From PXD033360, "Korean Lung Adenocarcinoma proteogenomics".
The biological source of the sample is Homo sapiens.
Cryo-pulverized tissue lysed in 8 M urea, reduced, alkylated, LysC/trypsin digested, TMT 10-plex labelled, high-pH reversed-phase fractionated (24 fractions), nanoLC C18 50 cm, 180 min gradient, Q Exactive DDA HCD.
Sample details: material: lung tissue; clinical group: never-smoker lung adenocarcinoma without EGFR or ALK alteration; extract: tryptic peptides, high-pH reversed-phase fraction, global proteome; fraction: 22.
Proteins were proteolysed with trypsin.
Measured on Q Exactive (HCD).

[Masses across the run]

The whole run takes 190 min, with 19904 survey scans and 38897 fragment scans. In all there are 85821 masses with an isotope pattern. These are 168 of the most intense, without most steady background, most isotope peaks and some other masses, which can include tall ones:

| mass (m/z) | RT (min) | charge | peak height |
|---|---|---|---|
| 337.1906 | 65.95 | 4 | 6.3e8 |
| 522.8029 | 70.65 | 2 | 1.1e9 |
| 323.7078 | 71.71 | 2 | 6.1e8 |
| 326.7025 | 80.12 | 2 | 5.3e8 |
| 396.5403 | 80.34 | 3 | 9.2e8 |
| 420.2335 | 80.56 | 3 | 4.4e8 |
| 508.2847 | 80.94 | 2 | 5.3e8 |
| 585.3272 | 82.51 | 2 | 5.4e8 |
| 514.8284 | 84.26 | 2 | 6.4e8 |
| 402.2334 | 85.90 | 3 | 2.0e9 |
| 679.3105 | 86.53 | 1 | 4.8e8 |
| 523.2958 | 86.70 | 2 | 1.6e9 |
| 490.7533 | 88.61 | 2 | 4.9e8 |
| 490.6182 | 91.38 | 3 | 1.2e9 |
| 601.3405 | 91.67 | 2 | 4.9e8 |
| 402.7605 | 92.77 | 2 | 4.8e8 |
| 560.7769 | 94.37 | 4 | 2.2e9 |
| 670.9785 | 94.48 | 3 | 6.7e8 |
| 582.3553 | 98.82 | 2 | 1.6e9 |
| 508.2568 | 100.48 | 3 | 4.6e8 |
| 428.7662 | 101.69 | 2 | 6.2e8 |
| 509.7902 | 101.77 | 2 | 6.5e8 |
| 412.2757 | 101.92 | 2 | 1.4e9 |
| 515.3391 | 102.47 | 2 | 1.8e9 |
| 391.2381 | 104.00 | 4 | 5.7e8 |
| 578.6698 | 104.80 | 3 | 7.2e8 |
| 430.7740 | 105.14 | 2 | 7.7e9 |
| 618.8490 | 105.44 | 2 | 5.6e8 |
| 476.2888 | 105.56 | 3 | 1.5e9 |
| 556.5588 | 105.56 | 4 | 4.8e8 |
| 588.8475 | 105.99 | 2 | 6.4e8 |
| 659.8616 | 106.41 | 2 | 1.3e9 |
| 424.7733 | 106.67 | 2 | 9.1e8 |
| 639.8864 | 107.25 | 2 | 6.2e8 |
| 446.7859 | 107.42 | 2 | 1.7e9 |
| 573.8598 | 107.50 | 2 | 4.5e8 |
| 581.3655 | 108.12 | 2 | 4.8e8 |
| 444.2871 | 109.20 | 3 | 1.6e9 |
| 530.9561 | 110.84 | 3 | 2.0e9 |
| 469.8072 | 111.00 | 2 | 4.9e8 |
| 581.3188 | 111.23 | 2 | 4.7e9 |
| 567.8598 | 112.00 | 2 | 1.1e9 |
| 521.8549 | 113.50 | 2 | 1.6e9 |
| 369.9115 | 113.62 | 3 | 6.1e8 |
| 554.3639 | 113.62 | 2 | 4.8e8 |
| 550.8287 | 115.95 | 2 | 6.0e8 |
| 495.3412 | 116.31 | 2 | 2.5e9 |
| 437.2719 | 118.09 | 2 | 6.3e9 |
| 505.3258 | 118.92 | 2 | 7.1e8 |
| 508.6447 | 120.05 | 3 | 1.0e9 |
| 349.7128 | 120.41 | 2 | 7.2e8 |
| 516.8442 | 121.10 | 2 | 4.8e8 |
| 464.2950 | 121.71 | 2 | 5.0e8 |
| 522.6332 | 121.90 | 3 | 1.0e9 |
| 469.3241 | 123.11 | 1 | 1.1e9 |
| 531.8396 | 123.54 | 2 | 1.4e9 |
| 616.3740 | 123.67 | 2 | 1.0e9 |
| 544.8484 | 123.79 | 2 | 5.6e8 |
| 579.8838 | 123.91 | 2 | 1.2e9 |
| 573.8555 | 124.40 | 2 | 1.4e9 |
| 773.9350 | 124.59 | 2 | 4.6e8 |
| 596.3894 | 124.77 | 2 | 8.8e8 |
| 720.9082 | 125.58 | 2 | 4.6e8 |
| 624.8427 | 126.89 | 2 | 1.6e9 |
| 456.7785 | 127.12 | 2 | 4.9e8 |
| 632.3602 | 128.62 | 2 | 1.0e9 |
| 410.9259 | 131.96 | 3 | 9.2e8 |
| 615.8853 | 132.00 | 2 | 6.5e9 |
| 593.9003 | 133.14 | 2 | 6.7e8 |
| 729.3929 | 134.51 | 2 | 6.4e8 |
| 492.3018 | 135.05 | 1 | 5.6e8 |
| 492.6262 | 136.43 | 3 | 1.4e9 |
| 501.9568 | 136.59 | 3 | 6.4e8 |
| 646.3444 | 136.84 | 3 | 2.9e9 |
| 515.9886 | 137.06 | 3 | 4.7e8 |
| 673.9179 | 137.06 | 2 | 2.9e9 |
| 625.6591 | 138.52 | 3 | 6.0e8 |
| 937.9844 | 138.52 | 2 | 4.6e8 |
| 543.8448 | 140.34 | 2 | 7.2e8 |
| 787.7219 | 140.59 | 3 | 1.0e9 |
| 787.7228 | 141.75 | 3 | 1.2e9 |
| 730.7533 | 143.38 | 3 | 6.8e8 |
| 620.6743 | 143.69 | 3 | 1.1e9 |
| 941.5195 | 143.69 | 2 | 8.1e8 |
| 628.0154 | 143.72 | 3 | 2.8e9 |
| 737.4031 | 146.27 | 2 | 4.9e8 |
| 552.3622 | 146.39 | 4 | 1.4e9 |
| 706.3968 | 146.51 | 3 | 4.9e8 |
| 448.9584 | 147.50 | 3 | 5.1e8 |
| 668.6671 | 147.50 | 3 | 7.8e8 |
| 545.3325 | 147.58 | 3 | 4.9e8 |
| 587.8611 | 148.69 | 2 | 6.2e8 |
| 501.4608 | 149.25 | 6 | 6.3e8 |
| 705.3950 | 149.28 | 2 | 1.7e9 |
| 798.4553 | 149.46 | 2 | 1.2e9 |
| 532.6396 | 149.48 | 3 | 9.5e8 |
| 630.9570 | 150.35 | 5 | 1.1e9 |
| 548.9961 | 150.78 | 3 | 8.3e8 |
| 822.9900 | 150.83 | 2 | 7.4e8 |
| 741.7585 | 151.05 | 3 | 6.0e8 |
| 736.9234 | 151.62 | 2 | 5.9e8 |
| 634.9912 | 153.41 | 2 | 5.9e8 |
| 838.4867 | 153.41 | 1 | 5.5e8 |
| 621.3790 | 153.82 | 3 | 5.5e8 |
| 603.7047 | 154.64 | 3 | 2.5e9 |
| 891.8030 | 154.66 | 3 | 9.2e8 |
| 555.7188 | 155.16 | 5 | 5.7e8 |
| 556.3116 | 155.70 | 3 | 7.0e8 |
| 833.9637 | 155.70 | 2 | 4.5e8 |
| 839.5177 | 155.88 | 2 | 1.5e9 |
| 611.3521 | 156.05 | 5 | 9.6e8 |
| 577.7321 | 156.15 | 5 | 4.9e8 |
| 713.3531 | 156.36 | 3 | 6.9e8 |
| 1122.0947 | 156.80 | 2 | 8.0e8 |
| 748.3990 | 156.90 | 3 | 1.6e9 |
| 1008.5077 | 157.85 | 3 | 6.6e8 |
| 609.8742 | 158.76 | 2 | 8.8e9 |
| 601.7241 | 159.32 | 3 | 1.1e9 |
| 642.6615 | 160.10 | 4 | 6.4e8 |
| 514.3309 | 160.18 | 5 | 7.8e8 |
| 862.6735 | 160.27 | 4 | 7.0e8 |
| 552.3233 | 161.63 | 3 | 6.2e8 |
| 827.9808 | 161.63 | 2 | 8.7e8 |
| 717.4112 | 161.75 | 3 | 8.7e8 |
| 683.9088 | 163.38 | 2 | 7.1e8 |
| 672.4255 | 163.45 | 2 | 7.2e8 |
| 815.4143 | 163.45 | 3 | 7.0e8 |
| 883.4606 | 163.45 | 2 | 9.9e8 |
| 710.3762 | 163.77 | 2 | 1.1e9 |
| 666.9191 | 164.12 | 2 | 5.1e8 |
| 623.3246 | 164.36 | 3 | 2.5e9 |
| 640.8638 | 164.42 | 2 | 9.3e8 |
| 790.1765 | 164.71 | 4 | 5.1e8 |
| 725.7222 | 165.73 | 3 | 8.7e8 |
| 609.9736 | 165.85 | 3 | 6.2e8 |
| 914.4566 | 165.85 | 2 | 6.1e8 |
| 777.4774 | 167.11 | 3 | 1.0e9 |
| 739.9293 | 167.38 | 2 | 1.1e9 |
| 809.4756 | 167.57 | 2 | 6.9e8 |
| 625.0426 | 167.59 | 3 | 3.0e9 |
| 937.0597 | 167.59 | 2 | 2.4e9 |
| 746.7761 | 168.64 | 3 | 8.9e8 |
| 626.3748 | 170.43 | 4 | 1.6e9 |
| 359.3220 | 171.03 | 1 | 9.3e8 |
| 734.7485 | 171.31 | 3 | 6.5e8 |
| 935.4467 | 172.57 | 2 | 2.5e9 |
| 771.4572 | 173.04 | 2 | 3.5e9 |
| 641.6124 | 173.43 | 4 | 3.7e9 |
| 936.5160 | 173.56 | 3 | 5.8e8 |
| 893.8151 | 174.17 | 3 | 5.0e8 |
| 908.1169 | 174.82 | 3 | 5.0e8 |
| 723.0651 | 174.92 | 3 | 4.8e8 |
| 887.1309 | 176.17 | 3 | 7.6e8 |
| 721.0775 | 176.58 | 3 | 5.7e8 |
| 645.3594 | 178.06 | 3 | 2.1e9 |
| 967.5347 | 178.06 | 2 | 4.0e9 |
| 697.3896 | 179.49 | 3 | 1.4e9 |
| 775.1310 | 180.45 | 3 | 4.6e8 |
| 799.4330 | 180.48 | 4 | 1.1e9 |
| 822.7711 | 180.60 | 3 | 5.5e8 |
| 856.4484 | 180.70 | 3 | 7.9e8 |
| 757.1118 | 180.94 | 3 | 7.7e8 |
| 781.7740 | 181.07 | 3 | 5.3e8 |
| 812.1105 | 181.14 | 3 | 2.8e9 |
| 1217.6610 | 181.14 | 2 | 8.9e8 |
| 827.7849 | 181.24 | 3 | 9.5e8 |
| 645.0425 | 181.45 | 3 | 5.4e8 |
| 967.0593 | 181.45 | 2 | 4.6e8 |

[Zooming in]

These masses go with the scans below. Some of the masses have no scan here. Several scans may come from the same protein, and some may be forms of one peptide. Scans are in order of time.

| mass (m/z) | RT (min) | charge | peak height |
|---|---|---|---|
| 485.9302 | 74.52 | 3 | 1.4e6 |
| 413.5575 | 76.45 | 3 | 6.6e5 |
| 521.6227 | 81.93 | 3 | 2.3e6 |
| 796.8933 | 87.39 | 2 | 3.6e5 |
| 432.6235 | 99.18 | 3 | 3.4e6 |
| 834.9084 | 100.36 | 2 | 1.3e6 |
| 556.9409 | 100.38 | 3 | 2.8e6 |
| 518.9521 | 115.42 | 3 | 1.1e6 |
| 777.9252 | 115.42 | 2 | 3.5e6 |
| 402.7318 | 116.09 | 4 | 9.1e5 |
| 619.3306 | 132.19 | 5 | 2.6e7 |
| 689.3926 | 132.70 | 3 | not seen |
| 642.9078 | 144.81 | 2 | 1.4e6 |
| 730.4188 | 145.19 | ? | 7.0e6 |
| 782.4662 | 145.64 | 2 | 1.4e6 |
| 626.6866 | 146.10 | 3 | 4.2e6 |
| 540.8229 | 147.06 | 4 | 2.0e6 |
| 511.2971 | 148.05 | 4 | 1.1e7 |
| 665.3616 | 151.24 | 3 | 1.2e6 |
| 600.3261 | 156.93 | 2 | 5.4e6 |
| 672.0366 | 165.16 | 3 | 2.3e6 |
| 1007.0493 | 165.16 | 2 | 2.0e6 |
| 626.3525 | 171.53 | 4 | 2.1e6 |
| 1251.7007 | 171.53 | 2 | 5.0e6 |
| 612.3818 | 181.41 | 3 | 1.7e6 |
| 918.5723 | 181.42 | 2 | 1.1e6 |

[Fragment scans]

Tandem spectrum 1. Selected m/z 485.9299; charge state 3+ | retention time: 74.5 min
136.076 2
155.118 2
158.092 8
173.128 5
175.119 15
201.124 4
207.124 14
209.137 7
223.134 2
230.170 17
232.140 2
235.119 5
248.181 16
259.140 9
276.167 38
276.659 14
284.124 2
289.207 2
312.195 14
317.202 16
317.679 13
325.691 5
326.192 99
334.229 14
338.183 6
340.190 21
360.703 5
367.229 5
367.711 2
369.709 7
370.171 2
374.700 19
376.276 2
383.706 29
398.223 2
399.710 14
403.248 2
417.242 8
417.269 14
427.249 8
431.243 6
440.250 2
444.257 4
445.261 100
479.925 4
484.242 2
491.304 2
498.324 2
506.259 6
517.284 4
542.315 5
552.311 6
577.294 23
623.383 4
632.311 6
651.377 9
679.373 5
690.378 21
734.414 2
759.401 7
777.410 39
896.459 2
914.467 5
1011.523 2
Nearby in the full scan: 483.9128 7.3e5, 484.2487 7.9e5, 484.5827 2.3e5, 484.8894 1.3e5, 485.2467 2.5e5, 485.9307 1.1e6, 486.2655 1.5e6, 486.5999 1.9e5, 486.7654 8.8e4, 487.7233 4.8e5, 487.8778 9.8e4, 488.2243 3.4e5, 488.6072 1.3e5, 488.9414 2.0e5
Peak labels:
175.119: y1+
276.167: y2+
506.259: y4+
577.294: y5+
690.378: y6+
777.410: y7+
914.467: y8+
1011.523: y9+
317.202: b1+
445.261: b2+
542.315: b3+
679.373: b4+
340.190: b4++
383.706: b5++
440.250: b6++
158.092: y1-NH3+
259.140: y2-NH3+
759.401: y7-H2O+
896.459: y8-H2O+
427.249: b2-H2O+
374.700: b5-H2O++
431.243: b6-H2O++
517.284: b8-H2O++
289.207: a1+
417.269: a2+
651.377: a4+
479.925: precursor-H2O+++
173.128: int(SL-CO)
201.124: int(SL)
207.124: int(PH-CO)
235.119: int(PH)
338.183: int(HSL)
230.170: whole tag
Proposed peptide: (+229.16)-SQPHSLATETR [99%]

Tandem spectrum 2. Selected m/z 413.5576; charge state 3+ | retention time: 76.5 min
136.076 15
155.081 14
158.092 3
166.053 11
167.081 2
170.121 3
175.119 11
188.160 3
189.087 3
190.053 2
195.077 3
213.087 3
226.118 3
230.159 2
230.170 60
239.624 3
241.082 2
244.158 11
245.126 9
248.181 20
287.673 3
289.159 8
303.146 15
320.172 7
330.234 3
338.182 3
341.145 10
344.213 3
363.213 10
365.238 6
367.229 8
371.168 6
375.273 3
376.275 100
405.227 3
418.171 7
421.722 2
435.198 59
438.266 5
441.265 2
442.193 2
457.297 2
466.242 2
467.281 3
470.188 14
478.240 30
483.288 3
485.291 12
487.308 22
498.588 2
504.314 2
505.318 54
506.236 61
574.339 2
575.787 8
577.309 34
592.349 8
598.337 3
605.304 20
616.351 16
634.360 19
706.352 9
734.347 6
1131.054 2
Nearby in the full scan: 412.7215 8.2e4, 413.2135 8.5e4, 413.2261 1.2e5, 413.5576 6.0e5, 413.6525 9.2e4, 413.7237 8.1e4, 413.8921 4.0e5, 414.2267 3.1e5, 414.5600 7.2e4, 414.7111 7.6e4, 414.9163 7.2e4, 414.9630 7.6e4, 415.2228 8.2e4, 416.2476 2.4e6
Peak labels:
376.275: y1+
505.318: y2+
634.360: y3+
320.172: b2+
435.198: b3+
506.236: b4+
605.304: b5+
734.347: b6+
487.308: y2-H2O+
244.158: y2-H2O++
616.351: y3-H2O+
303.146: b2-NH3+
418.171: b3-NH3+
478.240: a4+
577.309: a5+
706.352: a6+
136.076: immonium Y
230.170: whole tag
Proposed peptide: YRDAVEEK(+229.16) [99%]

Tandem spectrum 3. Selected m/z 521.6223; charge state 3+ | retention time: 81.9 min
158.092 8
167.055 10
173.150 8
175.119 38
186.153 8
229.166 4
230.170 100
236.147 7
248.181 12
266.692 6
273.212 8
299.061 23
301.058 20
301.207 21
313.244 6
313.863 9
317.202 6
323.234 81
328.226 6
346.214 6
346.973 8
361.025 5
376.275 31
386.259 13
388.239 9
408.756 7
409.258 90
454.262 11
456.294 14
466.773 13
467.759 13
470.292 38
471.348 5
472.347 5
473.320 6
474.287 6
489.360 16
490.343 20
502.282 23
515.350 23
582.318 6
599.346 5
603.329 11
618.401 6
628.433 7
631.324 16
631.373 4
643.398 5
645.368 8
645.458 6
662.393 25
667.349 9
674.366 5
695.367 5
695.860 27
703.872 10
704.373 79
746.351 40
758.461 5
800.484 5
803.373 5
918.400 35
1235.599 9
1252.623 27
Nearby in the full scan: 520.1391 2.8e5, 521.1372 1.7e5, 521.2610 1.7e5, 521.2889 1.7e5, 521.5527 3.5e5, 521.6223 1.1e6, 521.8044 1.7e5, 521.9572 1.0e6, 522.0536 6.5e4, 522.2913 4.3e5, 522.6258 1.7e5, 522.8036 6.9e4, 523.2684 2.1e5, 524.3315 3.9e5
Peak labels:
175.119: y1+
266.692: y2++
645.458: y3+
323.234: y3++
409.258: y5++
466.773: y6++
301.207: b1+
388.239: b2+
502.282: b3+
631.324: b4+
746.351: b5+
803.373: b6+
918.400: b7+
158.092: y1-NH3+
515.350: y2-NH3+
628.433: y3-NH3+
800.484: y5-NH3+
273.212: a1+
474.287: a3+
603.329: a4+
643.398: int(GDIK(+229.16))
230.170: whole tag
Proposed peptide: (+229.16)-ASNEDGDIK(+229.16)R [99%]

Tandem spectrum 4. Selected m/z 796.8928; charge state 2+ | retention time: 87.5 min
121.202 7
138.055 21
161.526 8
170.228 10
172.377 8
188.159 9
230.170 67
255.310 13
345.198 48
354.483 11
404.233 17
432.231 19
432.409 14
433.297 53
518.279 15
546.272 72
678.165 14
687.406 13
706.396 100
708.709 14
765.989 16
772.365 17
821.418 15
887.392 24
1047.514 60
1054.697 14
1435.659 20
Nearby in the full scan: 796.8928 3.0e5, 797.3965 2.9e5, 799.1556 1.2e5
Peak labels:
433.297: y2+
706.396: y5+
821.418: y6+
1047.514: y8+
345.198: b1+
432.231: b2+
546.272: b3+
772.365: b5+
887.392: b6+
404.233: a2+
518.279: a3+
230.170: whole tag
Proposed peptide: (+229.16)-DSNPEDSGEGK(+229.16) [99%]

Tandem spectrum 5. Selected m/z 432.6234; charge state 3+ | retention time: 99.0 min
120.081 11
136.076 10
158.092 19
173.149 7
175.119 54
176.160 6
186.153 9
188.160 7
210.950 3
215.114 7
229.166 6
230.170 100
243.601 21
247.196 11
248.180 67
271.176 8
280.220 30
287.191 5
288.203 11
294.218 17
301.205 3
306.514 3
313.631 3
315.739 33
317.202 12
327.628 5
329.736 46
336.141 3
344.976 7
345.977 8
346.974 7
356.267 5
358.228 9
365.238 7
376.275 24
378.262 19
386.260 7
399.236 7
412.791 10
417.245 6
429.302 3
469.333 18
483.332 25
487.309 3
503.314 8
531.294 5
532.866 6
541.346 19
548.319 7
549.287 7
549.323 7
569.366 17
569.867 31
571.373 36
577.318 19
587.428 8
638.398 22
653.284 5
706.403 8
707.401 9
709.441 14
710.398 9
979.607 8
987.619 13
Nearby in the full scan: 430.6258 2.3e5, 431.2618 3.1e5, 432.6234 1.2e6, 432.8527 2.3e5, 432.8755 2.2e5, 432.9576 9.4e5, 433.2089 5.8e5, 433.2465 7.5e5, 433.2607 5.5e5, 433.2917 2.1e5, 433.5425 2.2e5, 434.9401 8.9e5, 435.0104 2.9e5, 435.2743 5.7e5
Peak labels:
175.119: y1+
541.346: y5+
271.176: y5++
638.398: y6+
709.441: y7+
587.428: b1+
294.218: b1++
329.736: b2++
378.262: b3++
483.332: b5++
532.866: b6++
158.092: y1-NH3+
215.114: y2-NH3+
230.170: whole tag
Proposed peptide: (+229.16)-K(+229.16)APPLVGR [99%]

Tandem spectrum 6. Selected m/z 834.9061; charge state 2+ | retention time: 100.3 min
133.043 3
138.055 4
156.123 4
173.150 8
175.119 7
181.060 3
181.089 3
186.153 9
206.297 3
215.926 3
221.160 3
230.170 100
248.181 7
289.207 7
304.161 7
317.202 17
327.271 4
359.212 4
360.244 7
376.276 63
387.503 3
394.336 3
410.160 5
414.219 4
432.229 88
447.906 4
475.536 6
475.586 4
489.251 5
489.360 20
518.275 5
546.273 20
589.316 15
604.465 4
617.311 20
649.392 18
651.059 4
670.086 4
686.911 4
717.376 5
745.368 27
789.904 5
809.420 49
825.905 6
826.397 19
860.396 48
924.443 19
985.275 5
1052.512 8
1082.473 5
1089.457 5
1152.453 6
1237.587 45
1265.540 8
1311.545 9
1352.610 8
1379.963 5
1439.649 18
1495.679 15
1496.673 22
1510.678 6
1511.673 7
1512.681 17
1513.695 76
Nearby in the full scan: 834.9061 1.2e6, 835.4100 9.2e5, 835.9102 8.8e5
Peak labels:
376.276: y1+
489.360: y2+
649.392: y3+
809.420: y4+
924.443: y5+
1052.512: y6+
1237.587: y9+
1352.610: y10+
317.202: b1+
432.229: b2+
489.251: b3+
546.273: b4+
617.311: b5+
745.368: b6+
860.396: b7+
414.219: b2-H2O+
289.207: a1+
518.275: a4+
589.316: a5+
717.376: a6+
825.905: precursor-H2O++
826.397: precursor-NH3++
133.043: immonium C(cam)
230.170: whole tag
Proposed peptide: (+229.16)-SDGGAQDC(+57.02)C(+57.02)LK(+229.16) [99%]

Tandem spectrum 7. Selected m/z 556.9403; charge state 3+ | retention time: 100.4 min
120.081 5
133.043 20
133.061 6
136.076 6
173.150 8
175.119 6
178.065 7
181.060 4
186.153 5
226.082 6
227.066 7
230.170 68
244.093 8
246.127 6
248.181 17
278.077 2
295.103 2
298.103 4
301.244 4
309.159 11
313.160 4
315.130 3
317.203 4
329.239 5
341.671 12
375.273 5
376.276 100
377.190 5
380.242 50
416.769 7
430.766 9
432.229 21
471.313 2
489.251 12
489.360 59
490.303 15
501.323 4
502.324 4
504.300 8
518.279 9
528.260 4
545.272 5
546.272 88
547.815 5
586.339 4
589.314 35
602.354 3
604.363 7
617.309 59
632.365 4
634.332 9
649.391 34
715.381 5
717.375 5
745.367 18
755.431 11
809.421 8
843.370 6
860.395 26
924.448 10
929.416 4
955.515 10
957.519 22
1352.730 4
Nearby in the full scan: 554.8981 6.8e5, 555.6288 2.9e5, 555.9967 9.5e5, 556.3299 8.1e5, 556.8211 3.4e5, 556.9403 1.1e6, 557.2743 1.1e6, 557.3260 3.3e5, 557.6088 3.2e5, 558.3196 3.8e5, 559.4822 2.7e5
The same neutral mass as scan 6, in a different charge state and at about the same time. Recurring here: scan 6's b5+, b6+, b7+, y1+, y2+, y3+, y4+ and y5+.
Peak labels:
376.276: y1+
489.360: y2+
649.391: y3+
809.421: y4+
924.448: y5+
317.203: b1+
432.229: b2+
489.251: b3+
546.272: b4+
617.309: b5+
745.367: b6+
860.395: b7+
632.365: y3-NH3+
528.260: b4-H2O+
843.370: b7-NH3+
518.279: a4+
589.314: a5+
717.375: a6+
244.093: int(QD)
315.130: int(AQD)
133.043: immonium C(cam)
230.170: whole tag
Proposed peptide: (+229.16)-SDGGAQDC(+57.02)C(+57.02)LK(+229.16) [99%]

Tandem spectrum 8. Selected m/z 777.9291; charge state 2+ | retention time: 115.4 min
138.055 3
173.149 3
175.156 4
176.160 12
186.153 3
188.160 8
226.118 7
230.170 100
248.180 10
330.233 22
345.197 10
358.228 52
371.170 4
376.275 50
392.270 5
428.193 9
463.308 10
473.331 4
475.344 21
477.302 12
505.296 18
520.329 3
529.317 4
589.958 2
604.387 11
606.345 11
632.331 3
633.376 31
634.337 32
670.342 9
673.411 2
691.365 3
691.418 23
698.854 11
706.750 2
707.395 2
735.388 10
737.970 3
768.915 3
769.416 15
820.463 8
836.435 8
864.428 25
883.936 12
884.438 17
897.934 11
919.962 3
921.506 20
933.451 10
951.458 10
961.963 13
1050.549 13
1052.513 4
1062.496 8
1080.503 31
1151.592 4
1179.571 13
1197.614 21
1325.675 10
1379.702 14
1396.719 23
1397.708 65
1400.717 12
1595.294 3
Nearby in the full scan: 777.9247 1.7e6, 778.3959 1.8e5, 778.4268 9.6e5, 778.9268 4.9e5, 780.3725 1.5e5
Peak labels:
376.275: y1+
475.344: y2+
604.387: y3+
691.418: y4+
820.463: y5+
921.506: y6+
1050.549: y7+
1197.614: y8+
358.228: b1+
505.296: b2+
634.337: b3+
735.388: b4+
864.428: b5+
951.458: b6+
1080.503: b7+
1179.571: b8+
673.411: y4-H2O+
933.451: b6-H2O+
1062.496: b7-H2O+
330.233: a1+
477.302: a2+
606.345: a3+
707.395: a4+
836.435: a5+
1052.513: a7+
768.915: precursor-H2O++
769.416: precursor-NH3++
230.170: whole tag
Proposed peptide: (+229.16)-QFETESEVK(+229.16) [90%]

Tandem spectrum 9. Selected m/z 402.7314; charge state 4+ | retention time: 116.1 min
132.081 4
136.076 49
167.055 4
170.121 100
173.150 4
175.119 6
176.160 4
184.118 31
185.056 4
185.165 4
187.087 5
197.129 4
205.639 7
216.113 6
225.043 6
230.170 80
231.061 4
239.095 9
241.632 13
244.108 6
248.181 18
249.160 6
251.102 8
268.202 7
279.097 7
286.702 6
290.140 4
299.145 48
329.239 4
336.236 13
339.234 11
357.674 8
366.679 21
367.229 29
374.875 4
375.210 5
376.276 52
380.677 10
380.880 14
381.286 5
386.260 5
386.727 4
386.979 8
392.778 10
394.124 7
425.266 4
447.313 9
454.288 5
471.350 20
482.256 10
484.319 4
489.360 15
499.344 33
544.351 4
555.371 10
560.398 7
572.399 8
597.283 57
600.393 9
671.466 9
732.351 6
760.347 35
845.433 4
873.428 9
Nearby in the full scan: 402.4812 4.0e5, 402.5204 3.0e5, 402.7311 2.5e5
Peak labels:
376.276: y1+
489.360: y2+
367.229: b1+
184.118: b1++
482.256: b2+
241.632: b2++
597.283: b3+
299.145: b3++
760.347: b4+
380.677: b4++
873.428: b5+
471.350: y2-H2O+
572.399: y3-CH4SO+
671.466: y4-CH4SO+
290.140: b3-H2O++
339.234: a1+
732.351: a4+
845.433: a5+
386.727: precursor-CH4SO++++
231.061: int(DD)
251.102: int(DY-CO)
279.097: int(DY)
394.124: int(DDY)
136.076: immonium Y
230.170: whole tag
Proposed peptide: (+229.16)-HDDYLVM(+15.99)LK(+229.16) [90%]

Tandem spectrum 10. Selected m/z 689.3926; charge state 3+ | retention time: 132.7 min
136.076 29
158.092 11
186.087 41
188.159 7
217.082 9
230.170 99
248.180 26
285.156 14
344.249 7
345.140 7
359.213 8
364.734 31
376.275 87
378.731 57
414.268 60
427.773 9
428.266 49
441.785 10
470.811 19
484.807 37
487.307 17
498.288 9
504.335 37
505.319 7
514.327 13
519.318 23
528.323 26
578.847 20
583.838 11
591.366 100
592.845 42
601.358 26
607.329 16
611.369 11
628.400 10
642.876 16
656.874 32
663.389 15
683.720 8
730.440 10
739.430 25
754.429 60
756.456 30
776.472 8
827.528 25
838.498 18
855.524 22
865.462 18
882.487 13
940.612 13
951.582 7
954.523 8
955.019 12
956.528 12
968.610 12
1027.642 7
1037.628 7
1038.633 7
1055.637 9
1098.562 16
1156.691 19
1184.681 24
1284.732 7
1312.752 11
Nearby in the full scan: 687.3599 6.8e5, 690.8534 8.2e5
Peak labels:
376.275: y1+
504.335: y2+
591.366: y3+
754.429: y4+
882.487: y5+
1098.562: y7+
628.400: b3+
756.456: b4+
378.731: b4++
855.524: b5+
428.266: b5++
968.610: b6+
484.807: b6++
1055.637: b7+
528.323: b7++
1184.681: b8+
592.845: b8++
1312.752: b9+
656.874: b9++
487.307: y2-NH3+
865.462: y5-NH3+
498.288: b2-NH3+
611.369: b3-NH3+
739.430: b4-NH3+
838.498: b5-NH3+
951.582: b6-NH3+
1037.628: b7-H2O+
519.318: b7-H2O++
583.838: b8-H2O++
827.528: a5+
940.612: a6+
1027.642: a7+
1156.691: a8+
683.720: precursor-NH3+++
217.082: int(SE)
345.140: int(SEQ)
136.076: immonium Y
230.170: whole tag
1038.633: b7-H2O+ 13C
Proposed peptide: (+229.16)-RELQVLSEQYSQK(+229.16) [99%]

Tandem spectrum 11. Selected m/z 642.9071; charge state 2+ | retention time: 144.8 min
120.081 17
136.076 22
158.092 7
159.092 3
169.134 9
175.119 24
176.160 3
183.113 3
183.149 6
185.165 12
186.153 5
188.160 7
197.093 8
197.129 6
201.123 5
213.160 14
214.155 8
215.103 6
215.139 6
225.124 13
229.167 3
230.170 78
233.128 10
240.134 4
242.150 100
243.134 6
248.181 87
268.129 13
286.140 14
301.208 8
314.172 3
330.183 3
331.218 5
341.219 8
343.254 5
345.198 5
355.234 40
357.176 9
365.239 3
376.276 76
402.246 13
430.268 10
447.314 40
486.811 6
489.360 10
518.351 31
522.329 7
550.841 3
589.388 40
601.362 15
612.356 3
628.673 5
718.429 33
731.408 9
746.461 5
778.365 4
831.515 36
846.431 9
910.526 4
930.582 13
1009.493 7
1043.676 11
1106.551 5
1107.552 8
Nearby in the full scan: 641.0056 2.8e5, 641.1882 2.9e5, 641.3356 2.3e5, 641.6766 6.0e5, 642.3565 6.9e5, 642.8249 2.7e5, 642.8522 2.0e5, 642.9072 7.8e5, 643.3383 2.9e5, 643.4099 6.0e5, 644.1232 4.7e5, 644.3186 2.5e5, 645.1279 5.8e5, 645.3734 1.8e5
Peak labels:
376.276: y1+
447.314: y2+
518.351: y3+
589.388: y4+
718.429: y5+
831.515: y6+
930.582: y7+
1043.676: y8+
242.150: b2+
355.234: b3+
225.124: b2-NH3+
214.155: a2+
185.165: int(LV-CO)
213.160: int(LV)
215.139: int(LE-CO)
243.134: int(LE)
314.172: int(LEA)
341.219: int(QLV)
230.170: whole tag
Proposed peptide: LQLVLEAAAK(+229.16) [99%]

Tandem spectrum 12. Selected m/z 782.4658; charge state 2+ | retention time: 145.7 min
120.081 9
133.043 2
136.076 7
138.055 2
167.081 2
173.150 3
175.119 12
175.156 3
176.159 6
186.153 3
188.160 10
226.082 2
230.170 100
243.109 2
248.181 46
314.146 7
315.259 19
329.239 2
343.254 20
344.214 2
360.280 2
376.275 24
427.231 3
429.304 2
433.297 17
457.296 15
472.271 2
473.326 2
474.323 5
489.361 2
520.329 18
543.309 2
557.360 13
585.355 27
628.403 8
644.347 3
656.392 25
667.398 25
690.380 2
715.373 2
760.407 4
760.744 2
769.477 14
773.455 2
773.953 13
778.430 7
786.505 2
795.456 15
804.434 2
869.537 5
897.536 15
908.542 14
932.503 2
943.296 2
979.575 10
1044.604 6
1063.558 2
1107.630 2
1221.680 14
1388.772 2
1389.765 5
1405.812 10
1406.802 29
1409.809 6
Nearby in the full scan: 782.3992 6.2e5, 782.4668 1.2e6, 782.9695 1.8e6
Peak labels:
376.275: y1+
433.297: y2+
520.329: y3+
667.398: y4+
795.456: y5+
908.542: y6+
979.575: y7+
1107.630: y8+
1221.680: y9+
343.254: b1+
457.296: b2+
585.355: b3+
656.392: b4+
769.477: b5+
897.536: b6+
1044.604: b7+
778.430: y5-NH3+
315.259: a1+
429.304: a2+
557.360: a3+
869.537: a6+
773.455: precursor-H2O++
773.953: precursor-NH3++
243.109: int(NQ)
314.146: int(NQA)
427.231: int(NQAL)
120.081: immonium F
230.170: whole tag
Proposed peptide: (+229.16)-INQALQFSGK(+229.16) [99%]

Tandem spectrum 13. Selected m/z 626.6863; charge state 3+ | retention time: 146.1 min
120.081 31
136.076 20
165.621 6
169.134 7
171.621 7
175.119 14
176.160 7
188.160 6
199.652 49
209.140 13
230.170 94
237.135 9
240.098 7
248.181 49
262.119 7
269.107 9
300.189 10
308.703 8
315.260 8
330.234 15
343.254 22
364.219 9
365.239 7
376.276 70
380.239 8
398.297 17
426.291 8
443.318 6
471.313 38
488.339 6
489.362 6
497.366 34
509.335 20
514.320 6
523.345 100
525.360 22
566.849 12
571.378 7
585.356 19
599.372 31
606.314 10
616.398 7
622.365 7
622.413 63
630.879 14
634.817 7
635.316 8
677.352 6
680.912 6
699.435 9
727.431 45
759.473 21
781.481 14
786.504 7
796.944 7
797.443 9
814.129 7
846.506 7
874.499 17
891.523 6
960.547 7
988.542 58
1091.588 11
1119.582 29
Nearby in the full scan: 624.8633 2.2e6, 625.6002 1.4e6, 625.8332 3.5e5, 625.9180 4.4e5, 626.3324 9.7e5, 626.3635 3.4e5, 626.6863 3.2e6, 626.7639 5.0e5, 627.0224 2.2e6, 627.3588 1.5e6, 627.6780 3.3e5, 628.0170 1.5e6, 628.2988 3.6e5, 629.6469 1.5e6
Peak labels:
376.276: y1+
523.345: y2+
622.413: y3+
759.473: y4+
380.239: y4++
343.254: b1+
471.313: b2+
599.372: b3+
727.431: b4+
874.499: b5+
988.542: b6+
1119.582: b7+
315.260: a1+
443.318: a2+
571.378: a3+
699.435: a4+
846.506: a5+
960.547: a6+
1091.588: a7+
209.140: int(HV-CO)
237.135: int(HV)
262.119: int(FN)
269.107: int(MH)
120.081: immonium F
230.170: whole tag
Proposed peptide: (+229.16)-LQQQFNMHVFK(+229.16) [99%]

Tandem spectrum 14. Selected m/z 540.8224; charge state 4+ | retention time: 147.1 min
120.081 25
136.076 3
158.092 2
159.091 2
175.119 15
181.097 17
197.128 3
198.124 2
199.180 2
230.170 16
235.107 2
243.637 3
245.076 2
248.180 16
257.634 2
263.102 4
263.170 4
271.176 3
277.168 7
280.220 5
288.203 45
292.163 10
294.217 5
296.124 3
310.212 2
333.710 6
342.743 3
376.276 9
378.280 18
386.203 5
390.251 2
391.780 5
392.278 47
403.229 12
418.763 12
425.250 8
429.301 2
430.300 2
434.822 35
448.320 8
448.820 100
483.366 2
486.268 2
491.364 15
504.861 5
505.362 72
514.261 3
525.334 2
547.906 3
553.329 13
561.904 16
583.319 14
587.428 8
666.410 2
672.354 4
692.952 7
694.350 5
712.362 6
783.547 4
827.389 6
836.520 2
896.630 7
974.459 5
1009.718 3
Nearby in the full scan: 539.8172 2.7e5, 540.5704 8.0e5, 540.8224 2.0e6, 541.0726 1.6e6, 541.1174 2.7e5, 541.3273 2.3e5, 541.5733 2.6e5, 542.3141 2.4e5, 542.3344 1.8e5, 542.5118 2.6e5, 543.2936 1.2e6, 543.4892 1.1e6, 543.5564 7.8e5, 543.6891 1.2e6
Peak labels:
175.119: y1+
288.203: y2+
403.229: y3+
587.428: b1+
294.217: b1++
342.743: b2++
783.547: b3+
392.278: b3++
896.630: b4+
448.820: b4++
1009.718: b5+
505.362: b5++
561.904: b6++
692.952: b8++
158.092: y1-NH3+
271.176: y2-NH3+
386.203: y3-NH3+
486.268: y4-CH4SO+
583.319: y5-CH4SO+
712.362: y6-CH4SO+
827.389: y7-CH4SO+
974.459: y8-CH4SO+
197.128: int(PV)
235.107: int(FD-CO)
245.076: int(DE)
263.102: int(FD)
310.212: int(PVI)
120.081: immonium F
230.170: whole tag
Proposed peptide: (+229.16)-K(+229.16)PVIIIFDEPM(+15.99)DIR [90%]

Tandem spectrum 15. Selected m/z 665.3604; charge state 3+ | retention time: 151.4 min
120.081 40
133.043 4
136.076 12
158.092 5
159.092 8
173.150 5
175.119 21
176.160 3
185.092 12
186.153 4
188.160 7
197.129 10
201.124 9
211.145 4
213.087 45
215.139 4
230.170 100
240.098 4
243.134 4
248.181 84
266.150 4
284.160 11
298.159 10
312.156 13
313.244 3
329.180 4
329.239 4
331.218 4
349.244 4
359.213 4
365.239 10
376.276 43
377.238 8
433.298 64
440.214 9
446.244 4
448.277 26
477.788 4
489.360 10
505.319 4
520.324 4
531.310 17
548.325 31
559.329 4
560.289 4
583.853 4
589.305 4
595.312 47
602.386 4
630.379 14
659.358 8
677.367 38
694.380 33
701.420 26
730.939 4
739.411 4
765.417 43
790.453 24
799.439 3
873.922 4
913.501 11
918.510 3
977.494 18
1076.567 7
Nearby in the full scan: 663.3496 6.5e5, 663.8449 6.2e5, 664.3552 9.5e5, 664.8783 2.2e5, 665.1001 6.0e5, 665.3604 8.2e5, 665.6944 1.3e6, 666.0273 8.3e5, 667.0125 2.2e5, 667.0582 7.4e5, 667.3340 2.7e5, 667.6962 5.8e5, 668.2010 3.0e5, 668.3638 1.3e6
Peak labels:
376.276: y1+
433.298: y2+
548.325: y3+
677.367: y4+
790.453: y5+
918.510: y6+
377.238: b1+
448.277: b2+
595.312: b3+
694.380: b4+
765.417: b5+
977.494: b7+
1076.567: b8+
266.150: y3-NH3++
531.310: b3-CH4SO+
630.379: b4-CH4SO+
701.420: b5-CH4SO+
913.501: b7-CH4SO+
349.244: a1+
659.358: precursor-H2O+++
185.092: int(PD-CO)
213.087: int(PD)
215.139: int(IE-CO)
243.134: int(IE)
312.156: int(PDV)
440.214: int(PDVQ)
120.081: immonium F
230.170: whole tag
Proposed peptide: (+229.16)-FAM(+15.99)VAPDVQIEDGK(+229.16) [99%]

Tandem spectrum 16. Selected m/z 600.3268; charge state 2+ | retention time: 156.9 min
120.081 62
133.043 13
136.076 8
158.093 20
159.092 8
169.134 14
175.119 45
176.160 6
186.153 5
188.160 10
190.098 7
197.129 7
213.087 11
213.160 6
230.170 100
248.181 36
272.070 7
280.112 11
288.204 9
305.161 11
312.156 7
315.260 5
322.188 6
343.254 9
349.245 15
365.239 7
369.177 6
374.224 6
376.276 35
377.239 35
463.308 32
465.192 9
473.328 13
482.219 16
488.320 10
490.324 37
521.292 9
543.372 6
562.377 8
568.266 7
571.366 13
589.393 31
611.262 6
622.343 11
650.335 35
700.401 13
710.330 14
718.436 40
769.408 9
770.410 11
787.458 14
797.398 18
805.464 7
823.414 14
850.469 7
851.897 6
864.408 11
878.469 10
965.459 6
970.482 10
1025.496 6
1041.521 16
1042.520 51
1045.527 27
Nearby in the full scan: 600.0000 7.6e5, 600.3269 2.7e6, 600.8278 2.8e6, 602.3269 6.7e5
Peak labels:
175.119: y1+
322.188: y2+
482.219: y3+
611.262: y4+
710.330: y5+
823.414: y6+
377.239: b1+
490.324: b2+
589.393: b3+
718.436: b4+
878.469: b5+
158.093: y1-NH3+
305.161: y2-NH3+
465.192: y3-NH3+
349.245: a1+
850.469: a5+
120.081: immonium F
133.043: immonium C(cam)
230.170: whole tag
Proposed peptide: (+229.16)-FLVEC(+57.02)FR [99%]

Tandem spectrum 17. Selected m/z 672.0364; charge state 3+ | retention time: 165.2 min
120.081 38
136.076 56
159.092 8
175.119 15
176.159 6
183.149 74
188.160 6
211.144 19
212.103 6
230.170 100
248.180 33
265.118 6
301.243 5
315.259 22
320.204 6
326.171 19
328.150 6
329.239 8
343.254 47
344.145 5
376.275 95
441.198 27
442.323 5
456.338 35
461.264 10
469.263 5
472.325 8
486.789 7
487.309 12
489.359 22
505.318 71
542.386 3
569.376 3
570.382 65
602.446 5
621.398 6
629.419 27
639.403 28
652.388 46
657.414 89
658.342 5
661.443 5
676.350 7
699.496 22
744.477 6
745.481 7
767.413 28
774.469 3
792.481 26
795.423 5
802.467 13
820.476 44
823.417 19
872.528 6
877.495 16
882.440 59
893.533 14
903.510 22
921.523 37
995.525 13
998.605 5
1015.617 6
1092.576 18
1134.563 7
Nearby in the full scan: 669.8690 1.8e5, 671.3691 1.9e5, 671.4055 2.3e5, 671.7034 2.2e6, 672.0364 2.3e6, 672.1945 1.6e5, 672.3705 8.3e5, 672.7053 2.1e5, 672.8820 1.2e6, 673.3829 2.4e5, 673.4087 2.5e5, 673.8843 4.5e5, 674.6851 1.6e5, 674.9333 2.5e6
Peak labels:
376.275: y1+
505.318: y2+
652.388: y3+
767.413: y4+
882.440: y5+
995.525: y6+
1092.576: y7+
343.254: b1+
456.338: b2+
570.382: b3+
657.414: b4+
820.476: b5+
921.523: b6+
487.309: y2-H2O+
639.403: b4-H2O+
802.467: b5-H2O+
903.510: b6-H2O+
315.259: a1+
542.386: a3+
629.419: a4+
792.481: a5+
893.533: a6+
183.149: int(PI-CO)
211.144: int(PI)
265.118: int(YT)
326.171: int(PID)
344.145: int(IDD)
441.198: int(PIDD)
120.081: immonium F
136.076: immonium Y
230.170: whole tag
Proposed peptide: (+229.16)-ILNSYTPIDDFEK(+229.16) picked at isotope +1 [99%]

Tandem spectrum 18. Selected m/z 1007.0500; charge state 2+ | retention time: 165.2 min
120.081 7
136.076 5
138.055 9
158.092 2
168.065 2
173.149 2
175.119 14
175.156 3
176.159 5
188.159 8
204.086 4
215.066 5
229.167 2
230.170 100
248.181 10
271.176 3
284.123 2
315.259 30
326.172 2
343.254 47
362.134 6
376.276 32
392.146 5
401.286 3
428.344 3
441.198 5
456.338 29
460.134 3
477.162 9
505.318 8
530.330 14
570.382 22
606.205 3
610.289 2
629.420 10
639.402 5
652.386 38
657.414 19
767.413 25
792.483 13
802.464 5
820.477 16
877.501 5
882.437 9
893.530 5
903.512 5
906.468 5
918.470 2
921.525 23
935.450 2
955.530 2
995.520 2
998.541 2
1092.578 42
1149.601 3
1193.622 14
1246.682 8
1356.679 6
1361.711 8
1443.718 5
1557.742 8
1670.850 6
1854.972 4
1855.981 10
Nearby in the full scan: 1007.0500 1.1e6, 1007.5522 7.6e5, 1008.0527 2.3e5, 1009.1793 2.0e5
Peak labels:
376.276: y1+
505.318: y2+
652.386: y3+
767.413: y4+
882.437: y5+
995.520: y6+
1092.578: y7+
1193.622: y8+
1356.679: y9+
1443.718: y10+
1670.850: y12+
343.254: b1+
456.338: b2+
570.382: b3+
657.414: b4+
820.477: b5+
921.525: b6+
1246.682: b9+
1361.711: b10+
639.402: b4-H2O+
802.464: b5-H2O+
903.512: b6-H2O+
315.259: a1+
428.344: a2+
629.420: a4+
792.483: a5+
893.530: a6+
998.541: precursor-NH3++
326.172: int(PID)
392.146: int(DFE)
441.198: int(PIDD)
120.081: immonium F
136.076: immonium Y
230.170: whole tag
Proposed peptide: (+229.16)-ILNSYTPIDDFEK(+229.16) [99%]

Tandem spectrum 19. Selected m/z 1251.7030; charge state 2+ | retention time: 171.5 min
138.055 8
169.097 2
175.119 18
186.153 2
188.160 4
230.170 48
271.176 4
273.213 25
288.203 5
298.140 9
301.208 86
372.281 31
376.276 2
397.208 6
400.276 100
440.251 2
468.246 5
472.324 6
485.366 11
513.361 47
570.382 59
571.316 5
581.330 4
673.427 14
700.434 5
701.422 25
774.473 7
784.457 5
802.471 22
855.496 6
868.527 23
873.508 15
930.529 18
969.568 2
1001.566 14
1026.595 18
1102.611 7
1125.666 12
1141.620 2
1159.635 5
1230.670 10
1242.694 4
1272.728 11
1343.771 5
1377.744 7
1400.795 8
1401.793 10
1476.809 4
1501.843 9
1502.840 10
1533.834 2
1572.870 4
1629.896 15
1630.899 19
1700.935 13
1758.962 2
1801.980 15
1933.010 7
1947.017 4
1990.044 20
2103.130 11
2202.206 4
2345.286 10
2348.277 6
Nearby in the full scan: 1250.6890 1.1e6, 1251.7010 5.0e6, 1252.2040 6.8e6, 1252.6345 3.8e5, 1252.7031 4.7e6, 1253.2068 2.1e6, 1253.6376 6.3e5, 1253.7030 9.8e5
Peak labels:
175.119: y1+
288.203: y2+
472.324: y4+
700.434: y6+
868.527: y8+
969.568: y9+
1026.595: y10+
1125.666: y11+
1272.728: y12+
1343.771: y13+
1400.795: y14+
1501.843: y15+
1572.870: y16+
1629.896: y17+
1700.935: y18+
1801.980: y19+
1933.010: y20+
1990.044: y21+
2103.130: y22+
2202.206: y23+
301.208: b1+
400.276: b2+
513.361: b3+
570.382: b4+
701.422: b5+
802.471: b6+
873.508: b7+
930.529: b8+
1001.566: b9+
1102.611: b10+
1159.635: b11+
1230.670: b12+
1377.744: b13+
1476.809: b14+
1533.834: b15+
271.176: y2-NH3+
784.457: b6-H2O+
855.496: b7-H2O+
1141.620: b11-H2O+
273.213: a1+
372.281: a2+
485.366: a3+
673.427: a5+
774.473: a6+
1242.694: precursor-H2O++
169.097: int(PA)
298.140: int(PAE)
397.208: int(PAEV)
468.246: int(PAEVA)
581.330: int(PAEVAL)
230.170: whole tag
1401.793: y14+ 13C
1502.840: y15+ 13C
1630.899: y17+ 13C
Proposed peptide: (+229.16)-AVIGMTAGATGAFVGTPAEVALIR [99%]

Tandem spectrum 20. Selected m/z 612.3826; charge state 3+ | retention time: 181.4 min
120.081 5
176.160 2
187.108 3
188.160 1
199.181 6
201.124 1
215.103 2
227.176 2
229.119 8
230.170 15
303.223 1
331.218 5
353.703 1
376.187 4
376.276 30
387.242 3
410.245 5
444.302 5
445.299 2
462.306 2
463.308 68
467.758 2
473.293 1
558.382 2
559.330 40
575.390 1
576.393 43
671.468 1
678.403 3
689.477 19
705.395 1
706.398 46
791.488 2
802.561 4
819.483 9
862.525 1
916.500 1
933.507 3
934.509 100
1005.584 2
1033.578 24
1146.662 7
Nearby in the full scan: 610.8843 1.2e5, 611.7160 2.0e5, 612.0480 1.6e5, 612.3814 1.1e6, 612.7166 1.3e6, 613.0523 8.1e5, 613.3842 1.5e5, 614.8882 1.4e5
Peak labels:
376.276: y1+
463.308: y2+
576.393: y3+
689.477: y4+
802.561: y5+
331.218: b1+
444.302: b2+
559.330: b3+
706.398: b4+
819.483: b5+
934.509: b6+
1033.578: b7+
1146.662: b8+
445.299: y2-H2O+
558.382: y3-H2O+
671.468: y4-H2O+
916.500: b6-H2O+
303.223: a1+
678.403: a4+
791.488: a5+
1005.584: a7+
187.108: int(DV-CO)
199.181: int(LL-CO)
201.124: int(LS)
215.103: int(DV)
227.176: int(LL)
229.119: int(LD)
376.187: int(LDF)
120.081: immonium F
230.170: whole tag
Proposed peptide: (+229.16)-TLDFIDVLLLSK(+229.16) [99%]

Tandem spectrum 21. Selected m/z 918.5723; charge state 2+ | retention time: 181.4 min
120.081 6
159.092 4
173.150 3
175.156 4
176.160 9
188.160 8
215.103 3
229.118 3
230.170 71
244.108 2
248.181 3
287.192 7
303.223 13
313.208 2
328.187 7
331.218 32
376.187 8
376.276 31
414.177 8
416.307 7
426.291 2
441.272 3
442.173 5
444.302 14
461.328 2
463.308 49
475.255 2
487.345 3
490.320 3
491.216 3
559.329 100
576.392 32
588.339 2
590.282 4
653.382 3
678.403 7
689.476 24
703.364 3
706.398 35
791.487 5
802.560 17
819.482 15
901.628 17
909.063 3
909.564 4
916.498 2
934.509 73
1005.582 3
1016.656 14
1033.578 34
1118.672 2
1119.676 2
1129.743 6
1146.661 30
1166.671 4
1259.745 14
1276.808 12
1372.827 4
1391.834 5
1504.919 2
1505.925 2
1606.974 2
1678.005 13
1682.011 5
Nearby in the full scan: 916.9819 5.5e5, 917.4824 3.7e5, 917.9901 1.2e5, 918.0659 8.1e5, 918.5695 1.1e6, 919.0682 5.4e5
Peak labels:
376.276: y1+
463.308: y2+
576.392: y3+
689.476: y4+
802.560: y5+
901.628: y6+
1016.656: y7+
1129.743: y8+
1276.808: y9+
1391.834: y10+
1504.919: y11+
331.218: b1+
444.302: b2+
559.329: b3+
706.398: b4+
819.482: b5+
934.509: b6+
1033.578: b7+
1146.661: b8+
1259.745: b9+
1372.827: b10+
426.291: b2-H2O+
916.498: b6-H2O+
303.223: a1+
416.307: a2+
678.403: a4+
791.487: a5+
1005.582: a7+
1118.672: a8+
909.063: precursor-H2O++
909.564: precursor-NH3++
215.103: int(DV)
229.118: int(LD)
328.187: int(IDV)
376.187: int(LDF)
441.272: int(IDVL)
475.255: int(FIDV)
491.216: int(DFID)
120.081: immonium F
230.170: whole tag
1119.676: a8+ 13C
1505.925: y11+ 13C
Proposed peptide: (+229.16)-TLDFIDVLLLSK(+229.16) picked at isotope +1 [99%]

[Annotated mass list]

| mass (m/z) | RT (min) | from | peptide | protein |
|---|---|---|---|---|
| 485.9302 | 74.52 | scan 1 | (+229.16)-SQPHSLATETR | KIAA1217 |
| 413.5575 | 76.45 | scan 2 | YRDAVEEK(+229.16) | MYO5C |
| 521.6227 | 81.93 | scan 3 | (+229.16)-ASNEDGDIK(+229.16)R | UBA2 |
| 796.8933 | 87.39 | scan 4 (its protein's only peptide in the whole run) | (+229.16)-DSNPEDSGEGK(+229.16) | ANKMY2 (rests on one peptide) |
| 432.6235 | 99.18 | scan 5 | (+229.16)-K(+229.16)APPLVGR | SFXN2 |
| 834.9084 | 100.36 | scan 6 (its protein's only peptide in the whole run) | (+229.16)-SDGGAQDC(+57.02)C(+57.02)LK(+229.16) | CCL21 (rests on one peptide) |
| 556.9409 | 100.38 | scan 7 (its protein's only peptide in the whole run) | (+229.16)-SDGGAQDC(+57.02)C(+57.02)LK(+229.16) | CCL21 (rests on one peptide) |
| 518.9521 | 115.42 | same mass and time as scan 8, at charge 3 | (+229.16)-QFETESEVK(+229.16) | MYO5C |
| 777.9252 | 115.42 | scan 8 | (+229.16)-QFETESEVK(+229.16) | MYO5C |
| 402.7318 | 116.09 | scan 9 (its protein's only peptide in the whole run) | (+229.16)-HDDYLVM(+15.99)LK(+229.16) | RTRAF (rests on one peptide) |
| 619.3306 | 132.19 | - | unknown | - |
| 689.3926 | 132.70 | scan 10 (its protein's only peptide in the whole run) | (+229.16)-RELQVLSEQYSQK(+229.16) | TRIOBP (rests on one peptide) |
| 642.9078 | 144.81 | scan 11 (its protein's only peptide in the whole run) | LQLVLEAAAK(+229.16) | RSRC1 (rests on one peptide) |
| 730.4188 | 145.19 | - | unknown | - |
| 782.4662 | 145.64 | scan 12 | (+229.16)-INQALQFSGK(+229.16) | MYO5C |
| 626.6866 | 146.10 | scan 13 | (+229.16)-LQQQFNMHVFK(+229.16) | MYO5C (or a close relative) |
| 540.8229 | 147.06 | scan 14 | (+229.16)-K(+229.16)PVIIIFDEPM(+15.99)DIR | KIAA1217 |
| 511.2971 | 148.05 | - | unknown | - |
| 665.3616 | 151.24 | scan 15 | (+229.16)-FAM(+15.99)VAPDVQIEDGK(+229.16) | UBA2 |
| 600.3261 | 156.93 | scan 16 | (+229.16)-FLVEC(+57.02)FR | GNA13 |
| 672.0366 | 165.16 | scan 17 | (+229.16)-ILNSYTPIDDFEK(+229.16) picked at isotope +1 | MYO5C |
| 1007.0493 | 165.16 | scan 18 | (+229.16)-ILNSYTPIDDFEK(+229.16) | MYO5C |
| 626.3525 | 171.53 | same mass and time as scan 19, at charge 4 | (+229.16)-AVIGMTAGATGAFVGTPAEVALIR | SLC25A11 |
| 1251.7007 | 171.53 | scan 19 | (+229.16)-AVIGMTAGATGAFVGTPAEVALIR | SLC25A11 |
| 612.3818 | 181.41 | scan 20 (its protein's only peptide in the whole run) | (+229.16)-TLDFIDVLLLSK(+229.16) | CYP4F2 (or a close relative) (rests on one peptide) |
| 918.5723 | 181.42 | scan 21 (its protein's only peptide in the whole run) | (+229.16)-TLDFIDVLLLSK(+229.16) picked at isotope +1 | CYP4F2 (or a close relative) (rests on one peptide) |

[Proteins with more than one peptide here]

- Scans 1 and 14: 2 peptides of Sickle tail protein homolog (KIAA1217, Q5T5P2). These scans cover residues 1441-1454 and 1521-1531 of its 1943 residues.
- Scans 2, 8, 12, 13, 17 and 18: 5 peptides of Unconventional myosin-Vc (MYO5C, Q9NQX4). These scans cover residues 417-426, 459-469, 950-957, 1295-1303 and 1669-1681 of its 1742 residues. 1 of the peptides could also come from a close relative.
- Scans 3 and 15: 2 peptides of SUMO-activating enzyme subunit 2 (UBA2, Q9UBT2). These scans cover residues 228-237 and 473-486 of its 640 residues.